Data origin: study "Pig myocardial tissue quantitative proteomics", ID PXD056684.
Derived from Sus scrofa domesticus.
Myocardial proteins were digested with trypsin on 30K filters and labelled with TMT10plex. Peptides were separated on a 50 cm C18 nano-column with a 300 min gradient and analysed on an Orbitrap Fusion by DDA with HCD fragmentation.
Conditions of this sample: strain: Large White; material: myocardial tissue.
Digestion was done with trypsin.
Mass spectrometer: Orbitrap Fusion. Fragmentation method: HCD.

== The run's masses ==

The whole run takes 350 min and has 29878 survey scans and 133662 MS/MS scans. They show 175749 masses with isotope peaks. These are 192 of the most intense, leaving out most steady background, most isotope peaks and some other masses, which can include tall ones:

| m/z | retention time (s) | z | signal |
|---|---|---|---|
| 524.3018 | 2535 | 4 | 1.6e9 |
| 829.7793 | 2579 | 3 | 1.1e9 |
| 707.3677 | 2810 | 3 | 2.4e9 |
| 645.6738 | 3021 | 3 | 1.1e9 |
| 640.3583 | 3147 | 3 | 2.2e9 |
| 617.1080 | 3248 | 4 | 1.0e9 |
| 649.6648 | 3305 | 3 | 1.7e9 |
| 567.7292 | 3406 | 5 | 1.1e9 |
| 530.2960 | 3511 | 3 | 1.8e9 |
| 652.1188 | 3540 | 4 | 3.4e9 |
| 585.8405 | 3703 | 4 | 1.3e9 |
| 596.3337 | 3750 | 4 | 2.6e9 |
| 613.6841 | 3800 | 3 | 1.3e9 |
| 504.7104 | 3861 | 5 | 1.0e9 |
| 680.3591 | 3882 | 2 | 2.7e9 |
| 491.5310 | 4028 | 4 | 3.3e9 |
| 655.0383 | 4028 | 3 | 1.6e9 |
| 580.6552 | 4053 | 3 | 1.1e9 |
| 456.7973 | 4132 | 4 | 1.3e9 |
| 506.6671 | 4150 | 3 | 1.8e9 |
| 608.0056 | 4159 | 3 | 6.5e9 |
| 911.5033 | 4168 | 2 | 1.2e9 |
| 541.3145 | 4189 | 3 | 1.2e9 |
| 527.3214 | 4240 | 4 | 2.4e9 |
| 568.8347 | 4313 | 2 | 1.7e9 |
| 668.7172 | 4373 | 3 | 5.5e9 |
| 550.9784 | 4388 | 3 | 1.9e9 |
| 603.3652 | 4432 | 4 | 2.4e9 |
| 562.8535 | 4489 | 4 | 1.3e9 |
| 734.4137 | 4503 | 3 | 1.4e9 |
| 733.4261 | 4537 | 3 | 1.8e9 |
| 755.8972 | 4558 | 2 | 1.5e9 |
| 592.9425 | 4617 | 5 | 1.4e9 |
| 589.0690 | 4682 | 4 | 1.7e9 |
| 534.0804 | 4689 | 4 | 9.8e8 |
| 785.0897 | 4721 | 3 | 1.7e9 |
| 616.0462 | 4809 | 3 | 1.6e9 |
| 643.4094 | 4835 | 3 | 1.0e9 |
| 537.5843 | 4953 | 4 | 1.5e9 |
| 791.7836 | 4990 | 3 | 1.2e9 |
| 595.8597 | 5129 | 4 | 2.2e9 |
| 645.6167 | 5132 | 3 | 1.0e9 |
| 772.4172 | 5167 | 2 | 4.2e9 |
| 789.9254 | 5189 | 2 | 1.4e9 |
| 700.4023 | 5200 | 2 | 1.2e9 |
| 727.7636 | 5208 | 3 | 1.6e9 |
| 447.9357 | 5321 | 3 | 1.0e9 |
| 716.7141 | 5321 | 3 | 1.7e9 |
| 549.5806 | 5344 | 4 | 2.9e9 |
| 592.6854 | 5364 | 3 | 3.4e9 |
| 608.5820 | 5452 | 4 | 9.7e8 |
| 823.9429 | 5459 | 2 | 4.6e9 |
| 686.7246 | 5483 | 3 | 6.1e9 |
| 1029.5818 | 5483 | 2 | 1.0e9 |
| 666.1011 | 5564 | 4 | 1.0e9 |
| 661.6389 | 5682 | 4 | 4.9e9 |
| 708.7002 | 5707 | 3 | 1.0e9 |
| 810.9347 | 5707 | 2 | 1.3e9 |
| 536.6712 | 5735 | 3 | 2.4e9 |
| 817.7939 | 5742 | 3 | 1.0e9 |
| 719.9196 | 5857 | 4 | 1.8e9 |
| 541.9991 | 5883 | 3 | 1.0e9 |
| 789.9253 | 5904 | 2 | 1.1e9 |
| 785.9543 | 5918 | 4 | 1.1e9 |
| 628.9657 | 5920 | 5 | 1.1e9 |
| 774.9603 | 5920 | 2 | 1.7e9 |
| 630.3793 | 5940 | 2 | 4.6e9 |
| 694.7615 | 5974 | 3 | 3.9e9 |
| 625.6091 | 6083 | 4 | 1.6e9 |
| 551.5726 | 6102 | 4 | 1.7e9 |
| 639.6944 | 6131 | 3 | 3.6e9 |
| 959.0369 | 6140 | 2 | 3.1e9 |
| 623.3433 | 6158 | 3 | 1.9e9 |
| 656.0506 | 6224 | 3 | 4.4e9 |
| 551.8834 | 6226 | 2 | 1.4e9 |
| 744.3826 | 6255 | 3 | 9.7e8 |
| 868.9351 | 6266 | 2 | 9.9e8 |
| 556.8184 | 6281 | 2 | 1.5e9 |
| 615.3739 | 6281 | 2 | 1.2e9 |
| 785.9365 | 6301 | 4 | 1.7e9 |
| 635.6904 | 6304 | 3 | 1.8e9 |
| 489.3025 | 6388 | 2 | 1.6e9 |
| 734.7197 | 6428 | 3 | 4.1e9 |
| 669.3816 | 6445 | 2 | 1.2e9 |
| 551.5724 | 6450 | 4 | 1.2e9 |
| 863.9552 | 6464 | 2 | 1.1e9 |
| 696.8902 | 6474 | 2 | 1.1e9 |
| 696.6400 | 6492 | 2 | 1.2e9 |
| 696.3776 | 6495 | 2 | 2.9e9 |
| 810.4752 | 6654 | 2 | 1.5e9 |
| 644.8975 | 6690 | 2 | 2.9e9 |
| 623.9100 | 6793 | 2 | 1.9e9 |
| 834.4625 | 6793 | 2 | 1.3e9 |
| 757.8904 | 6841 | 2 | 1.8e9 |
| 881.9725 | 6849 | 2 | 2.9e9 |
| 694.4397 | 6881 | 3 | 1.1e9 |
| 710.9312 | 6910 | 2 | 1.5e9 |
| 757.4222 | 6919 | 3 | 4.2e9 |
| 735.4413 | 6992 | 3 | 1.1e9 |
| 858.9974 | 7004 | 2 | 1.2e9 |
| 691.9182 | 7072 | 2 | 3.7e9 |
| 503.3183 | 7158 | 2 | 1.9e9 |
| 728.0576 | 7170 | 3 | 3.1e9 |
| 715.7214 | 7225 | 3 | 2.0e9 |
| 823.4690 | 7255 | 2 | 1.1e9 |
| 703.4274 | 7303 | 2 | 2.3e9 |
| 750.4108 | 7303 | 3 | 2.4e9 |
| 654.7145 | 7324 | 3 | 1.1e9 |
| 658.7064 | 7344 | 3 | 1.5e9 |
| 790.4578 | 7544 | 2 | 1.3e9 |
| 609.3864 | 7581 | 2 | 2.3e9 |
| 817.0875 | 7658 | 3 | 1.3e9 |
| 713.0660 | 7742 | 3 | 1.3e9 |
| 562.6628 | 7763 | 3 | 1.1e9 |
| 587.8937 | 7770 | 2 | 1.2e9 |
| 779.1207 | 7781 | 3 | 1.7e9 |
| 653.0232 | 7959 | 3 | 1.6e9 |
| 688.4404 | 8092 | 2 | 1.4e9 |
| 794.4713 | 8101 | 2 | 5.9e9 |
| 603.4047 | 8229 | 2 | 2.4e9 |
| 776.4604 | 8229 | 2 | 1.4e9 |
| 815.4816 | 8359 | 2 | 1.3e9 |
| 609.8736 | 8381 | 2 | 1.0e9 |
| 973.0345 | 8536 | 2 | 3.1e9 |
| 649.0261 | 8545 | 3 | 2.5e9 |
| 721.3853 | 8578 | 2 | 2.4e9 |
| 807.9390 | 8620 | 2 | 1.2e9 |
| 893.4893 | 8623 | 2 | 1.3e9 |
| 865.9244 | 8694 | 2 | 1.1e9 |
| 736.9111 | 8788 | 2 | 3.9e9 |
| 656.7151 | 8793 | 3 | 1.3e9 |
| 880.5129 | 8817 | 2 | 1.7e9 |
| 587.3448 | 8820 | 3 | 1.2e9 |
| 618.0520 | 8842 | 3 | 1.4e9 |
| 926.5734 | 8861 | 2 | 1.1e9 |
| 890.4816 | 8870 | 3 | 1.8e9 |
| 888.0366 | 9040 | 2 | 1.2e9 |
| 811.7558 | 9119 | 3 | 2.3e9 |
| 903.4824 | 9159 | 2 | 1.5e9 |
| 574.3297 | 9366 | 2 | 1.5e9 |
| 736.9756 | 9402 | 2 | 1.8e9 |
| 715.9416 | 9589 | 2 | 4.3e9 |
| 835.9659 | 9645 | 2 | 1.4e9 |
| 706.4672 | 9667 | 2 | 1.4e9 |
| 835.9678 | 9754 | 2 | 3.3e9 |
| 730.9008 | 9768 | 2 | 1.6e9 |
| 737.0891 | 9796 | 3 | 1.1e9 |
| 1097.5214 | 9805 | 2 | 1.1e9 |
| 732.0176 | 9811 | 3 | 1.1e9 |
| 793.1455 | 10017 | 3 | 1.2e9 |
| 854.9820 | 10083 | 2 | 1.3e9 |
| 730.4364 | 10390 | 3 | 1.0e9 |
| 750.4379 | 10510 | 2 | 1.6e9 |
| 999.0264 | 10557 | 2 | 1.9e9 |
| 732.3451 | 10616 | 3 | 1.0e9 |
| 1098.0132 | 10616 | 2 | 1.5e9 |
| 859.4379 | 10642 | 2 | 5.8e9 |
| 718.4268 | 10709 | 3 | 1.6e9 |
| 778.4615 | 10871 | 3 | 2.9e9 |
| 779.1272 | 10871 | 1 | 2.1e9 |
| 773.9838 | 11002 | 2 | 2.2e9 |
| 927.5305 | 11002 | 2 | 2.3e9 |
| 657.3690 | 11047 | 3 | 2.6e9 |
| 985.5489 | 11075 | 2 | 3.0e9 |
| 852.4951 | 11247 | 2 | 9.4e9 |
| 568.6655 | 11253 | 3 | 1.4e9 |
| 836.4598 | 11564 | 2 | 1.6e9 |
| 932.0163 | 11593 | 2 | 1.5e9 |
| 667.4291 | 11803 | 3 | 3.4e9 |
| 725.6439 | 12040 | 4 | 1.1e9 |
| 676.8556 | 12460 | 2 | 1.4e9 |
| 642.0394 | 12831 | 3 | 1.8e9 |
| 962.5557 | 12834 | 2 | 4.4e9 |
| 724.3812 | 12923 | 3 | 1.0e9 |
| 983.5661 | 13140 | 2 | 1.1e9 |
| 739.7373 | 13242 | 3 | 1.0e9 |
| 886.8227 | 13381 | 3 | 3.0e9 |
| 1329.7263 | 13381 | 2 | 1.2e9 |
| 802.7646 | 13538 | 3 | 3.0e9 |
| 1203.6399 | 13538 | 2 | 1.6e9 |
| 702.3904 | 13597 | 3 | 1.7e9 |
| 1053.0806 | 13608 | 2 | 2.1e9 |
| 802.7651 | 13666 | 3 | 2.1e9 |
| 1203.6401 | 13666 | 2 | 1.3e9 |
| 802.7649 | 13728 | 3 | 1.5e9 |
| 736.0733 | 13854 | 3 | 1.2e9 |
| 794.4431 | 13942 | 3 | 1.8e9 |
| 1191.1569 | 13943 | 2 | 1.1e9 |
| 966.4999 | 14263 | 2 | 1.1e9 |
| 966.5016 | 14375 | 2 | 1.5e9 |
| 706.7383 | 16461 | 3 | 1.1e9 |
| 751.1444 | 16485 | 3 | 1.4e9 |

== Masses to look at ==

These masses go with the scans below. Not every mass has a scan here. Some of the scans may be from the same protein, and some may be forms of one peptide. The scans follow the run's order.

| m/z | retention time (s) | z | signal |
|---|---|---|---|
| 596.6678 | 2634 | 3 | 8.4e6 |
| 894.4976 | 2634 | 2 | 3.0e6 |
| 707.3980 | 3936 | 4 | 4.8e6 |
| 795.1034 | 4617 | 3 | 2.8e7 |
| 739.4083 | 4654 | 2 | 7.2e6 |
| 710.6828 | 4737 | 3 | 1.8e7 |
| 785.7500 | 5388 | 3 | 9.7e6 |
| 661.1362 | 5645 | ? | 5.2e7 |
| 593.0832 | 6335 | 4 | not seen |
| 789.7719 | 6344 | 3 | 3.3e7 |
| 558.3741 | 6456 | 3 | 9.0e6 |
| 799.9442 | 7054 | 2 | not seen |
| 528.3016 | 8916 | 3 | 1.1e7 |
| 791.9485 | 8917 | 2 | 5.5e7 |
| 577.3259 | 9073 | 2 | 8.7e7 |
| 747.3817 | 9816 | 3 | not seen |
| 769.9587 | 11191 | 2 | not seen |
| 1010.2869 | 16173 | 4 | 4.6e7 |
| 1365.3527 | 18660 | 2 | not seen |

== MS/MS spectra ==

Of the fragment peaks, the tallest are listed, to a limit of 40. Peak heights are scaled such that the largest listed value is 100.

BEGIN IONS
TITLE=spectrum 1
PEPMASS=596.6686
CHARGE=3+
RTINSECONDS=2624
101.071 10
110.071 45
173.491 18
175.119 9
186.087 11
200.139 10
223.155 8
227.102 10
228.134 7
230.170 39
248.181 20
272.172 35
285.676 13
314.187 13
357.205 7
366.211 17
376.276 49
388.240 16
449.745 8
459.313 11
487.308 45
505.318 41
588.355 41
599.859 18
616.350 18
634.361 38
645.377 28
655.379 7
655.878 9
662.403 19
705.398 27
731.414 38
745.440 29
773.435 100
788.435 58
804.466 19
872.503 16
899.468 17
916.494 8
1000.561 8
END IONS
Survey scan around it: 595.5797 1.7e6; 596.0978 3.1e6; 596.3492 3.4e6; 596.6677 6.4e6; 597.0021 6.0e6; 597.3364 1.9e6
Peaks accounted for: 376.276 y1 +K(+229.16); 505.318 y2 +E; 634.361 y3 +E; 731.414 y4 +P; 366.211 y4 2+; 788.435 y5 +G; 916.494 y6 +Q; 388.240 b2 +(+229.16)-GT; 487.308 b3 +V; 588.355 b4 +T; 645.377 b5 +G; 773.435 b6 +Q; 872.503 b7 +V; 1000.561 b8 +Q; 616.350 y3-H2O; 357.205 y4-H2O 2+; 899.468 y6-NH3; 449.745 y6-H2O 2+; 459.313 a3; 745.440 a6; 186.087 int. GQ; 200.139 int. QV-CO; 227.102 int. PE; 228.134 int. QV; 101.071 imm(Q); 230.170 cleaved tag
Candidates:
1. (+229.16)-GTVTGQVQGPEEK(+229.16), probability 99%

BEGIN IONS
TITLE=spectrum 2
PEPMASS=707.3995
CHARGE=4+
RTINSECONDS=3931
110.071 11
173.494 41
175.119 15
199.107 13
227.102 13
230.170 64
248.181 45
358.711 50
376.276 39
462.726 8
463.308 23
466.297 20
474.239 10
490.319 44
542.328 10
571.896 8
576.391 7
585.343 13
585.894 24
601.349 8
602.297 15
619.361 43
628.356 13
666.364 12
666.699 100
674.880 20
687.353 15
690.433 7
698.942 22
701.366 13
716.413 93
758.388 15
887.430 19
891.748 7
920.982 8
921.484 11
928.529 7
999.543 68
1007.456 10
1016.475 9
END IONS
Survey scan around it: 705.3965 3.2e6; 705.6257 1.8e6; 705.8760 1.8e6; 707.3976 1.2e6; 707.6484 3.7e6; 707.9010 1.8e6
Peaks accounted for: 376.276 y1 +K(+229.16); 490.319 y2 +N; 619.361 y3 +E; 716.413 y4 +P; 358.711 y4 2+; 585.894 b4 2+; 698.942 b6 2+ +PE; 466.297 b6 3+; 542.328 b8 3+ +PM; 585.343 b9 3+ +E; 628.356 b10 3+ +E; 999.543 b11 2+ +D; 666.699 b11 3+; 601.349 y3-H2O; 690.433 b6-NH3 2+; 199.107 int. EP-CO; 227.102 int. EP; 230.170 cleaved tag
Candidates:
1. (+229.16)-K(+229.16)EPK(+229.16)PEPMEEDLPENK(+229.16), probability 99%
Likely interfering peptide: (+229.16)-QAEEAEEQANTNLSK(+229.16) (3+, m/z 707.37): 463.308 y2; 576.391 y3; 687.353 b4; 758.388 b5; 887.430 b6; 1016.475 b7

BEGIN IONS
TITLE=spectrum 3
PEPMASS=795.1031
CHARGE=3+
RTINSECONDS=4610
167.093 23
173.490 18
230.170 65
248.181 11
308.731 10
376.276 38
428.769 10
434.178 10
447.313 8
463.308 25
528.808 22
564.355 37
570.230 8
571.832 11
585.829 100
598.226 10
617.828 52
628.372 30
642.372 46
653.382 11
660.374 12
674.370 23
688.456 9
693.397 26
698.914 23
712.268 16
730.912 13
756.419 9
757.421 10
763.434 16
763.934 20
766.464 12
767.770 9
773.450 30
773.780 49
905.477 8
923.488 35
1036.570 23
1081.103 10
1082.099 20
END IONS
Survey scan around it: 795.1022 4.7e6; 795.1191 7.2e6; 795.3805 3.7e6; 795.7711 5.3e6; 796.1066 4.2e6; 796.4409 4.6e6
Peaks accounted for: 376.276 y1 +K(+229.16); 463.308 y2 +S; 564.355 y3 +T; 693.397 y4 +E; 923.488 y6 +ET; 1036.570 y7 +L; 617.828 b7 2+; 674.370 b8 2+ +I; 730.912 b9 2+ +L; 905.477 y6-H2O; 230.170 cleaved tag
Candidates:
1. (+229.16)-M(+15.99)K(+229.16)GEAENILETETSK(+229.16), probability 99%

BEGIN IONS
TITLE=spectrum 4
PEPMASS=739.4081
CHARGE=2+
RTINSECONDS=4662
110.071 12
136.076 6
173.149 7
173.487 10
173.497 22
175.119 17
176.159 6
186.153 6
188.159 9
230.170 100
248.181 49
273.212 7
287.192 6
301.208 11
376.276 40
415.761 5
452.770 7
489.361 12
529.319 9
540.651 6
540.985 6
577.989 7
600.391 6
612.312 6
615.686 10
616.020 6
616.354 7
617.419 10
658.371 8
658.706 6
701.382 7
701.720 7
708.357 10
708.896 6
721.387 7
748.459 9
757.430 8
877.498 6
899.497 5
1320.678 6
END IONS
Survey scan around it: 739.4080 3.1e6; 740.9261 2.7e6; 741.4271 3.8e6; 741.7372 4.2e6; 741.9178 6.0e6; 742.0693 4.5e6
Peaks accounted for: 376.276 y1 +K(+229.16); 721.387 y4 +ANC(+57.02); 301.208 b1 +(+229.16)-A; 529.319 b3 +LD; 757.430 b5 +LD; 273.212 a1; 230.170 cleaved tag
Candidates:
1. (+229.16)-ALDLDANC(+57.02)K(+229.16), probability 98%

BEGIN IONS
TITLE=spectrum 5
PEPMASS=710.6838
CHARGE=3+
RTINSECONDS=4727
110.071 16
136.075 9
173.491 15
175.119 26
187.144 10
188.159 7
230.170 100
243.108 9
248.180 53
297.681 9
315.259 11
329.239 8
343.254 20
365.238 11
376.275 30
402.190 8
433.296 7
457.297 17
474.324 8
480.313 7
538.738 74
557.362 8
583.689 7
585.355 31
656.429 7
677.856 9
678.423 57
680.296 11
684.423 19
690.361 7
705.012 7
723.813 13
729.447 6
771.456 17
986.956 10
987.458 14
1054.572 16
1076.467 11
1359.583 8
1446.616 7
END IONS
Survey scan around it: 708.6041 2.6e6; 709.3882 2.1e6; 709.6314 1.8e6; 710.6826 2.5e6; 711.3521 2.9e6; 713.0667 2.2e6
Peaks accounted for: 175.119 y1 +R; 1359.583 y11; 680.296 y11 2+; 1446.616 y12 +S; 723.813 y12 2+; 457.297 b2 +(+229.16)-QV; 585.355 b4 +GA; 684.423 b5 +V; 771.456 b6 +S; 557.362 a4; 656.429 a5; 705.012 parent-NH3 3+; 136.075 imm(Y); 230.170 cleaved tag
Candidates:
1. (+229.16)-QVGAVSYVEC(+57.02)SSRSSER, probability 90%

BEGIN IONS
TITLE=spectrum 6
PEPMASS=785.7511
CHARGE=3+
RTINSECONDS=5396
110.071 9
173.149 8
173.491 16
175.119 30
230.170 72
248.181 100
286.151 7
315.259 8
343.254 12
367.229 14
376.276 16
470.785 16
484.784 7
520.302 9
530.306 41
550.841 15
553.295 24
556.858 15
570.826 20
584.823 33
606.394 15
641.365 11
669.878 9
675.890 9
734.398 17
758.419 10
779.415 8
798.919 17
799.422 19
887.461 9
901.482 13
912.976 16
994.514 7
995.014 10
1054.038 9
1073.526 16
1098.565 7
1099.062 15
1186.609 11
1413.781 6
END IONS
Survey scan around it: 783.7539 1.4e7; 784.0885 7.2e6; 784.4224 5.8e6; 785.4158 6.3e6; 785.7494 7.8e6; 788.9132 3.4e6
Peaks accounted for: -
Candidates: unknown

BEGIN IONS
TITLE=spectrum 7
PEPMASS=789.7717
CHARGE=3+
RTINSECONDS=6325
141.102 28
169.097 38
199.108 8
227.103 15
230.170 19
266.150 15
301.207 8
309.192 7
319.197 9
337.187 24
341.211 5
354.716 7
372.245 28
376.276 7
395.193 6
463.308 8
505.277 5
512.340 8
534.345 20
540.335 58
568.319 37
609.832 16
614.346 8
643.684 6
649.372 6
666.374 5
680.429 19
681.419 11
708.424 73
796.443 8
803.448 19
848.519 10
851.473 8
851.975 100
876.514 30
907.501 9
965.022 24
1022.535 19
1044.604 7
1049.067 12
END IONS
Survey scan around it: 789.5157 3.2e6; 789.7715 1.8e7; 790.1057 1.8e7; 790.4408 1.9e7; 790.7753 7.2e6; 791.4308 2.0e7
Relative to scan 3, the neutral mass is about 15.99 Da lighter. The peaks in common include that scan's y1 and y2. Moved by the same mass, divided by the ion's charge: scan 3's b7 2+ to 609.832, b8 2+ to 666.374.
Peaks accounted for: 376.276 y1 +K(+229.16); 463.308 y2 +S; 609.832 b7 2+; 666.374 b8 2+ +I; 230.170 cleaved tag
Candidates:
1. (+229.16)-MK(+229.16)GEAENILETETSK(+229.16), probability 90%

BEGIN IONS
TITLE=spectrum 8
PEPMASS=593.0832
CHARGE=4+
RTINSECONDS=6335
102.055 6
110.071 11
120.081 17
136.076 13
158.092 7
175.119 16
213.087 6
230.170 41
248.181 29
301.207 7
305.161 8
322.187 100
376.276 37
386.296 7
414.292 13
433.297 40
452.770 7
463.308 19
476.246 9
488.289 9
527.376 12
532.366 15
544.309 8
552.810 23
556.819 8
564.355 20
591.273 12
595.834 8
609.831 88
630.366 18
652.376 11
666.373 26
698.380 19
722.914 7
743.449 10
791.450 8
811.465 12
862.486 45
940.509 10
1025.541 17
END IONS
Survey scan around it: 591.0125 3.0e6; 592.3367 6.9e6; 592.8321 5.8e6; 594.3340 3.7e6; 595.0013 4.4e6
Peaks accounted for: 376.276 y1 +K(+229.16); 463.308 y2 +S; 564.355 y3 +T; 452.770 b4 2+; 488.289 b5 2+ +A; 552.810 b6 2+ +E; 609.831 b7 2+ +N; 666.373 b8 2+ +I; 722.914 b9 2+ +L; 102.055 imm(E); 230.170 cleaved tag
Candidates:
1. (+229.16)-MK(+229.16)GEAENILETETSK(+229.16) as its M+2 isotope, probability 99%

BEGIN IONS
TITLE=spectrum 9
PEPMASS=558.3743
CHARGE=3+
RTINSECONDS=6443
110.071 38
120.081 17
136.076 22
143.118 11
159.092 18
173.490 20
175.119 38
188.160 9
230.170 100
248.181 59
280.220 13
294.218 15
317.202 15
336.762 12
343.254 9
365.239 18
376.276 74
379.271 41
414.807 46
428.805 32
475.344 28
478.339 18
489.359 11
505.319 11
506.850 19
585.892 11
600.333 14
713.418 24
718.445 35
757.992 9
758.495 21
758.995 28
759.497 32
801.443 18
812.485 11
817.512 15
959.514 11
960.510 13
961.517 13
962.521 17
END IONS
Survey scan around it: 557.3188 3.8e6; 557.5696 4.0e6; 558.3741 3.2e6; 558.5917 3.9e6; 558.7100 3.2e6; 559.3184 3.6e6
Peaks accounted for: 376.276 y1 +K(+229.16); 475.344 y2 +V; 718.445 y4 +GW; 817.512 y5 +V; 294.218 b1 2+ +(+229.16)-K(+229.16); 379.271 b3 2+ +IG; 428.805 b4 2+ +V; 478.339 b5 2+ +V; 506.850 b6 2+ +G; 159.092 imm(W); 230.170 cleaved tag
Candidates:
1. (+229.16)-K(+229.16)IGVVGWVK(+229.16), probability 99%

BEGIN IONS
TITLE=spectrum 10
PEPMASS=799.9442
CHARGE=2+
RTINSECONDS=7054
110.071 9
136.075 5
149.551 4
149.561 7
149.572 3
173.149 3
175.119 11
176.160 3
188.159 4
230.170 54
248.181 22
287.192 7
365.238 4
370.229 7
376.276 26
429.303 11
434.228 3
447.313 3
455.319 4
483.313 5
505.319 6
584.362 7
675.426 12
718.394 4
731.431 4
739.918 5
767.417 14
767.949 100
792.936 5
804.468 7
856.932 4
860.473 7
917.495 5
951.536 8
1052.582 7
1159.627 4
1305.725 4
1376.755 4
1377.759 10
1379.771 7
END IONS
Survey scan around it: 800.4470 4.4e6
Peaks accounted for: 376.276 y1 +K(+229.16); 505.319 y2 +E; 675.426 y4 +GL; 804.468 y5 +E; 951.536 y6 +F; 1052.582 y7 +T; 287.192 b1 +(+229.16)-G; 434.228 b2 +M(+15.99); 370.229 b2-CH4SO; 483.313 b3-CH4SO; 584.362 b4-CH4SO; 731.431 b5-CH4SO; 860.473 b6-CH4SO; 917.495 b7-CH4SO; 1159.627 b9-CH4SO; 767.949 parent-CH4SO 2+; 230.170 cleaved tag
Candidates:
1. (+229.16)-GM(+15.99)ITFEGLEK(+229.16), probability 99%

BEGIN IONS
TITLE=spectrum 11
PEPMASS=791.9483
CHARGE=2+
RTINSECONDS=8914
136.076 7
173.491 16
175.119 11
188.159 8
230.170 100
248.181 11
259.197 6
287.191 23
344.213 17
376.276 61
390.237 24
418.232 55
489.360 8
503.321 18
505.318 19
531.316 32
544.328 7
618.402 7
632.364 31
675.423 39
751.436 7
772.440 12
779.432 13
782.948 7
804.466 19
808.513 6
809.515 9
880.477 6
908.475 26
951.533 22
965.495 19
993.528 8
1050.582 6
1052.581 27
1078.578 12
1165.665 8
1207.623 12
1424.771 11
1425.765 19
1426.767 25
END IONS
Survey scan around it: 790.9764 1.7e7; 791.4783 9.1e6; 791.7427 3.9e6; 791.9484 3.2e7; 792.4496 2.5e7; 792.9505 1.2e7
Compared with scan 10, the neutral mass is about 15.99 Da lighter. The peaks in common include that scan's b1, y1, y2, y4, y5, y6 and y7. Shifted by that mass: that scan's b2 to 418.232.
Peaks accounted for: 376.276 y1 +K(+229.16); 505.318 y2 +E; 618.402 y3 +L; 675.423 y4 +G; 804.466 y5 +E; 951.533 y6 +F; 1052.581 y7 +T; 1165.665 y8 +I; 287.191 b1 +(+229.16)-G; 418.232 b2 +M; 531.316 b3 +I; 632.364 b4 +T; 779.432 b5 +F; 908.475 b6 +E; 965.495 b7 +G; 1078.578 b8 +L; 1207.623 b9 +E; 259.197 a1; 390.237 a2; 503.321 a3; 751.436 a5; 880.477 a6; 1050.582 a8; 782.948 parent-H2O 2+; 230.170 cleaved tag
Candidates:
1. (+229.16)-GMITFEGLEK(+229.16), probability 99%

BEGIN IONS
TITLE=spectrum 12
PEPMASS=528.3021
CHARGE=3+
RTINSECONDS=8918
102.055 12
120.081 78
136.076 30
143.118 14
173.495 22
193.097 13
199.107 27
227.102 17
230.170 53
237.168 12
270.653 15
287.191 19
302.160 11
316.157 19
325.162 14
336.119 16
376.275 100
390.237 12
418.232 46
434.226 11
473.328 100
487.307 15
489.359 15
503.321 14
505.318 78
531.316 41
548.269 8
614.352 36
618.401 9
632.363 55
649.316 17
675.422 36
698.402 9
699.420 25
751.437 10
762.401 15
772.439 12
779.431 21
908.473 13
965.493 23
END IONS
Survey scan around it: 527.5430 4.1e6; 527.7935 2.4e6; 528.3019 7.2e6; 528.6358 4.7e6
Same neutral mass as scan 11, in a different charge state and at about the same time. Recurring here: that scan's b4, b5, b6, b7, y1, y2, y3 and y4.
Peaks accounted for: 376.275 y1 +K(+229.16); 505.318 y2 +E; 618.401 y3 +L; 675.422 y4 +G; 287.191 b1 +(+229.16)-G; 418.232 b2 +M; 531.316 b3 +I; 632.363 b4 +T; 779.431 b5 +F; 908.473 b6 +E; 965.493 b7 +G; 487.307 y2-H2O; 614.352 b4-H2O; 390.237 a2; 503.321 a3; 751.437 a5; 102.055 imm(E); 120.081 imm(F); 230.170 cleaved tag
Candidates:
1. (+229.16)-GMITFEGLEK(+229.16), probability 99%
Likely interfering peptide: (+229.16)-GM(+15.99)NTLVGYDLVPEPK(+229.16) (4+, m/z 527.54): 434.226 b2; 473.328 y2; 548.269 b3; 649.316 b4; 699.420 y4; 762.401 b5

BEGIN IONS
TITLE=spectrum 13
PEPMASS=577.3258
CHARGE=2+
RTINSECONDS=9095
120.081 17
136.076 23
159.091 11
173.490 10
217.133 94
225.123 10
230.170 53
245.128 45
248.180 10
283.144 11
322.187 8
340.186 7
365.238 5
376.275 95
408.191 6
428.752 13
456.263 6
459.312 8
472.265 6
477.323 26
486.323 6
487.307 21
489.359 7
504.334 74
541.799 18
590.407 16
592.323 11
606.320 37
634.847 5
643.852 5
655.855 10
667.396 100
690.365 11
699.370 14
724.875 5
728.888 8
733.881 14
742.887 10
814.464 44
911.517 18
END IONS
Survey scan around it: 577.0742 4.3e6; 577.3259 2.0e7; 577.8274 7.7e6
Peaks accounted for: 376.275 y1 +K(+229.16); 504.334 y2 +Q; 667.396 y3 +Y; 814.464 y4 +F; 911.517 y5 +P; 456.263 y5 2+; 340.186 b3 +(+42.01)-SLP; 486.323 y2-H2O; 487.307 y2-NH3; 225.123 b2-H2O; 217.133 int. PF-CO; 245.128 int. PF; 408.191 int. PFY; 120.081 imm(F); 136.076 imm(Y); 230.170 cleaved tag
Candidates:
1. (+42.01)-SLPFYQK(+229.16), probability 99%

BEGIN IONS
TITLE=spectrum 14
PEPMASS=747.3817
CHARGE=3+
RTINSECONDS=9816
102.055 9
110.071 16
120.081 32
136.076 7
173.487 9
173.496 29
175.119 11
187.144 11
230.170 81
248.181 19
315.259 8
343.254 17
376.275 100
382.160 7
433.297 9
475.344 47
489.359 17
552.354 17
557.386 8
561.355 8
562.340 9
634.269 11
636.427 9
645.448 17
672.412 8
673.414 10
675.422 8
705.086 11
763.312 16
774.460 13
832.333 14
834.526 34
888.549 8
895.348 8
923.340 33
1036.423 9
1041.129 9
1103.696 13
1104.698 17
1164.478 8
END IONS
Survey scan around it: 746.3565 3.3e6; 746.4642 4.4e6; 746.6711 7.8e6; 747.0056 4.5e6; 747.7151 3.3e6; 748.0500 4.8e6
Peaks accounted for: 376.275 y1 +K(+229.16); 489.359 y2 +I; 636.427 y3 +F; 834.526 y5 +PT; 634.269 b3 +(+229.16)-DC(+57.02)E; 763.312 b4 +E; 923.340 b5 +C(+57.02); 1036.423 b6 +I; 1164.478 b7 +Q; 895.348 a5; 102.055 imm(E); 120.081 imm(F); 230.170 cleaved tag
Candidates:
1. (+229.16)-DC(+57.02)EEC(+57.02)IQLEPTFIK(+229.16), probability 99%

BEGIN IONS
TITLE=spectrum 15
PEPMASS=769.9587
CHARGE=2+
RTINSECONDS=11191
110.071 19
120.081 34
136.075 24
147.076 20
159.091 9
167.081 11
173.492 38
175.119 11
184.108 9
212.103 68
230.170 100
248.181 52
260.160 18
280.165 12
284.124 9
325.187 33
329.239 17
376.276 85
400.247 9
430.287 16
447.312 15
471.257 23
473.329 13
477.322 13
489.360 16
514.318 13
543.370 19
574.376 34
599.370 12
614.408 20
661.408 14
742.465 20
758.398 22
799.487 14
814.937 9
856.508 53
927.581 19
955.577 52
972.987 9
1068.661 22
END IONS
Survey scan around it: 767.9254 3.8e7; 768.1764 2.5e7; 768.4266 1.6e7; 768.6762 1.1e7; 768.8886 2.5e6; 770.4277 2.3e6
Peaks accounted for: 147.076 y1 +Q; 260.160 y2 +I; 471.257 y4 +PN; 329.239 b1 +(+229.16)-V; 430.287 b2 +T; 543.370 b3 +I; 614.408 b4 +A; 742.465 b5 +Q; 799.487 b6 +G; 856.508 b7 +G; 955.577 b8 +V; 1068.661 b9 +L; 927.581 a8; 325.187 int. LPN; 230.170 cleaved tag
Candidates:
1. (+229.16)-VTIAQGGVLPNIQ, probability 99%

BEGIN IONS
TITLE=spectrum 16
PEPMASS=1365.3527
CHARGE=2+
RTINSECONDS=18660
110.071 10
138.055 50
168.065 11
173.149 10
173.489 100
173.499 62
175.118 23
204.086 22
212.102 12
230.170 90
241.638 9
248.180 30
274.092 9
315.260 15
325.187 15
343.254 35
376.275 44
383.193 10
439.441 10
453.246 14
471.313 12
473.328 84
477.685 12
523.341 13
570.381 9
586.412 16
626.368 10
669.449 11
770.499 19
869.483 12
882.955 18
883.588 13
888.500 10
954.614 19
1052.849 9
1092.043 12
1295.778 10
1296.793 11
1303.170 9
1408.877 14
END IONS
Peaks accounted for: 376.275 y1 +K(+229.16); 473.328 y2 +P; 586.412 y3 +L; 343.254 b1 +(+229.16)-L; 570.381 b4 +LGG; 669.449 b5 +V; 770.499 b6 +T; 883.588 b7 +I; 954.614 b8 +A; 1295.778 b12; 1408.877 b13 +L; 315.260 a1; 325.187 int. LPN; 453.246 int. PNIQ; 230.170 cleaved tag
Candidates:
1. (+229.16)-LLGGVTIAQGGVLPNIQAVLLPK(+229.16), probability 99%

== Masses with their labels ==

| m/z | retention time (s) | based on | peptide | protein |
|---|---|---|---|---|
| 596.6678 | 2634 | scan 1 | (+229.16)-GTVTGQVQGPEEK(+229.16) | ACYP2 |
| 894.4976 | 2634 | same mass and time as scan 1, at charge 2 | (+229.16)-GTVTGQVQGPEEK(+229.16) | ACYP2 |
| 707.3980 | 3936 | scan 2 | (+229.16)-K(+229.16)EPK(+229.16)PEPMEEDLPENK(+229.16) | STIP1 |
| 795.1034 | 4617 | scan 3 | (+229.16)-M(+15.99)K(+229.16)GEAENILETETSK(+229.16) | PLGRKT |
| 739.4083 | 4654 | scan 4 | (+229.16)-ALDLDANC(+57.02)K(+229.16) | STIP1 |
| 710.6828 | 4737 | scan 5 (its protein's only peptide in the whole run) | (+229.16)-QVGAVSYVEC(+57.02)SSRSSER | RND2 (rests on one peptide) |
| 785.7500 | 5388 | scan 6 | unassigned | - |
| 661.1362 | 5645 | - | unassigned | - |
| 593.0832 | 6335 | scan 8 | (+229.16)-MK(+229.16)GEAENILETETSK(+229.16) as its M+2 isotope | PLGRKT |
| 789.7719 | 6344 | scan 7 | (+229.16)-MK(+229.16)GEAENILETETSK(+229.16) | PLGRKT |
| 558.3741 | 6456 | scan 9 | (+229.16)-K(+229.16)IGVVGWVK(+229.16) | ACYP2 |
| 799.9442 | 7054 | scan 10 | (+229.16)-GM(+15.99)ITFEGLEK(+229.16) | PLGRKT |
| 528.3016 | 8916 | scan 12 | (+229.16)-GMITFEGLEK(+229.16) | PLGRKT |
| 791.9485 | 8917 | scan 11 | (+229.16)-GMITFEGLEK(+229.16) | PLGRKT |
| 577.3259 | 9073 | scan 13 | (+42.01)-SLPFYQK(+229.16) | MYOM1 |
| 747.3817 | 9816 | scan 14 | (+229.16)-DC(+57.02)EEC(+57.02)IQLEPTFIK(+229.16) | STIP1 |
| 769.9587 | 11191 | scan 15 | (+229.16)-VTIAQGGVLPNIQ | H2AC6 |
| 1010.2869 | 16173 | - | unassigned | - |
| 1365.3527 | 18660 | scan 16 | (+229.16)-LLGGVTIAQGGVLPNIQAVLLPK(+229.16) | a variant or close relative of H2AC6 |

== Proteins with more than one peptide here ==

- Scans 1 and 9: 2 peptides of Acylphosphatase-2 (ACYP2, P00819). These scans cover residues 33-41 and 46-58 of its 99 residues.
- Scans 2, 4 and 14: 3 peptides of Stress-induced-phosphoprotein 1 (STIP1, A0A0B8RZ32). These scans cover residues 207-222, 416-429 and 454-462 of its 543 residues.
- Scans 3, 7, 8, 10, 11 and 12: 2 peptides of Plasminogen receptor with a C-terminal lysine (PLGRKT, A0A8D0JQ42). These scans cover residues 145-159 and 165-174 of its 186 residues.
- Scans 15 and 16: 2 peptides of Histone H2A (H2AC6, A0A4X1VFH0) or of its close relatives.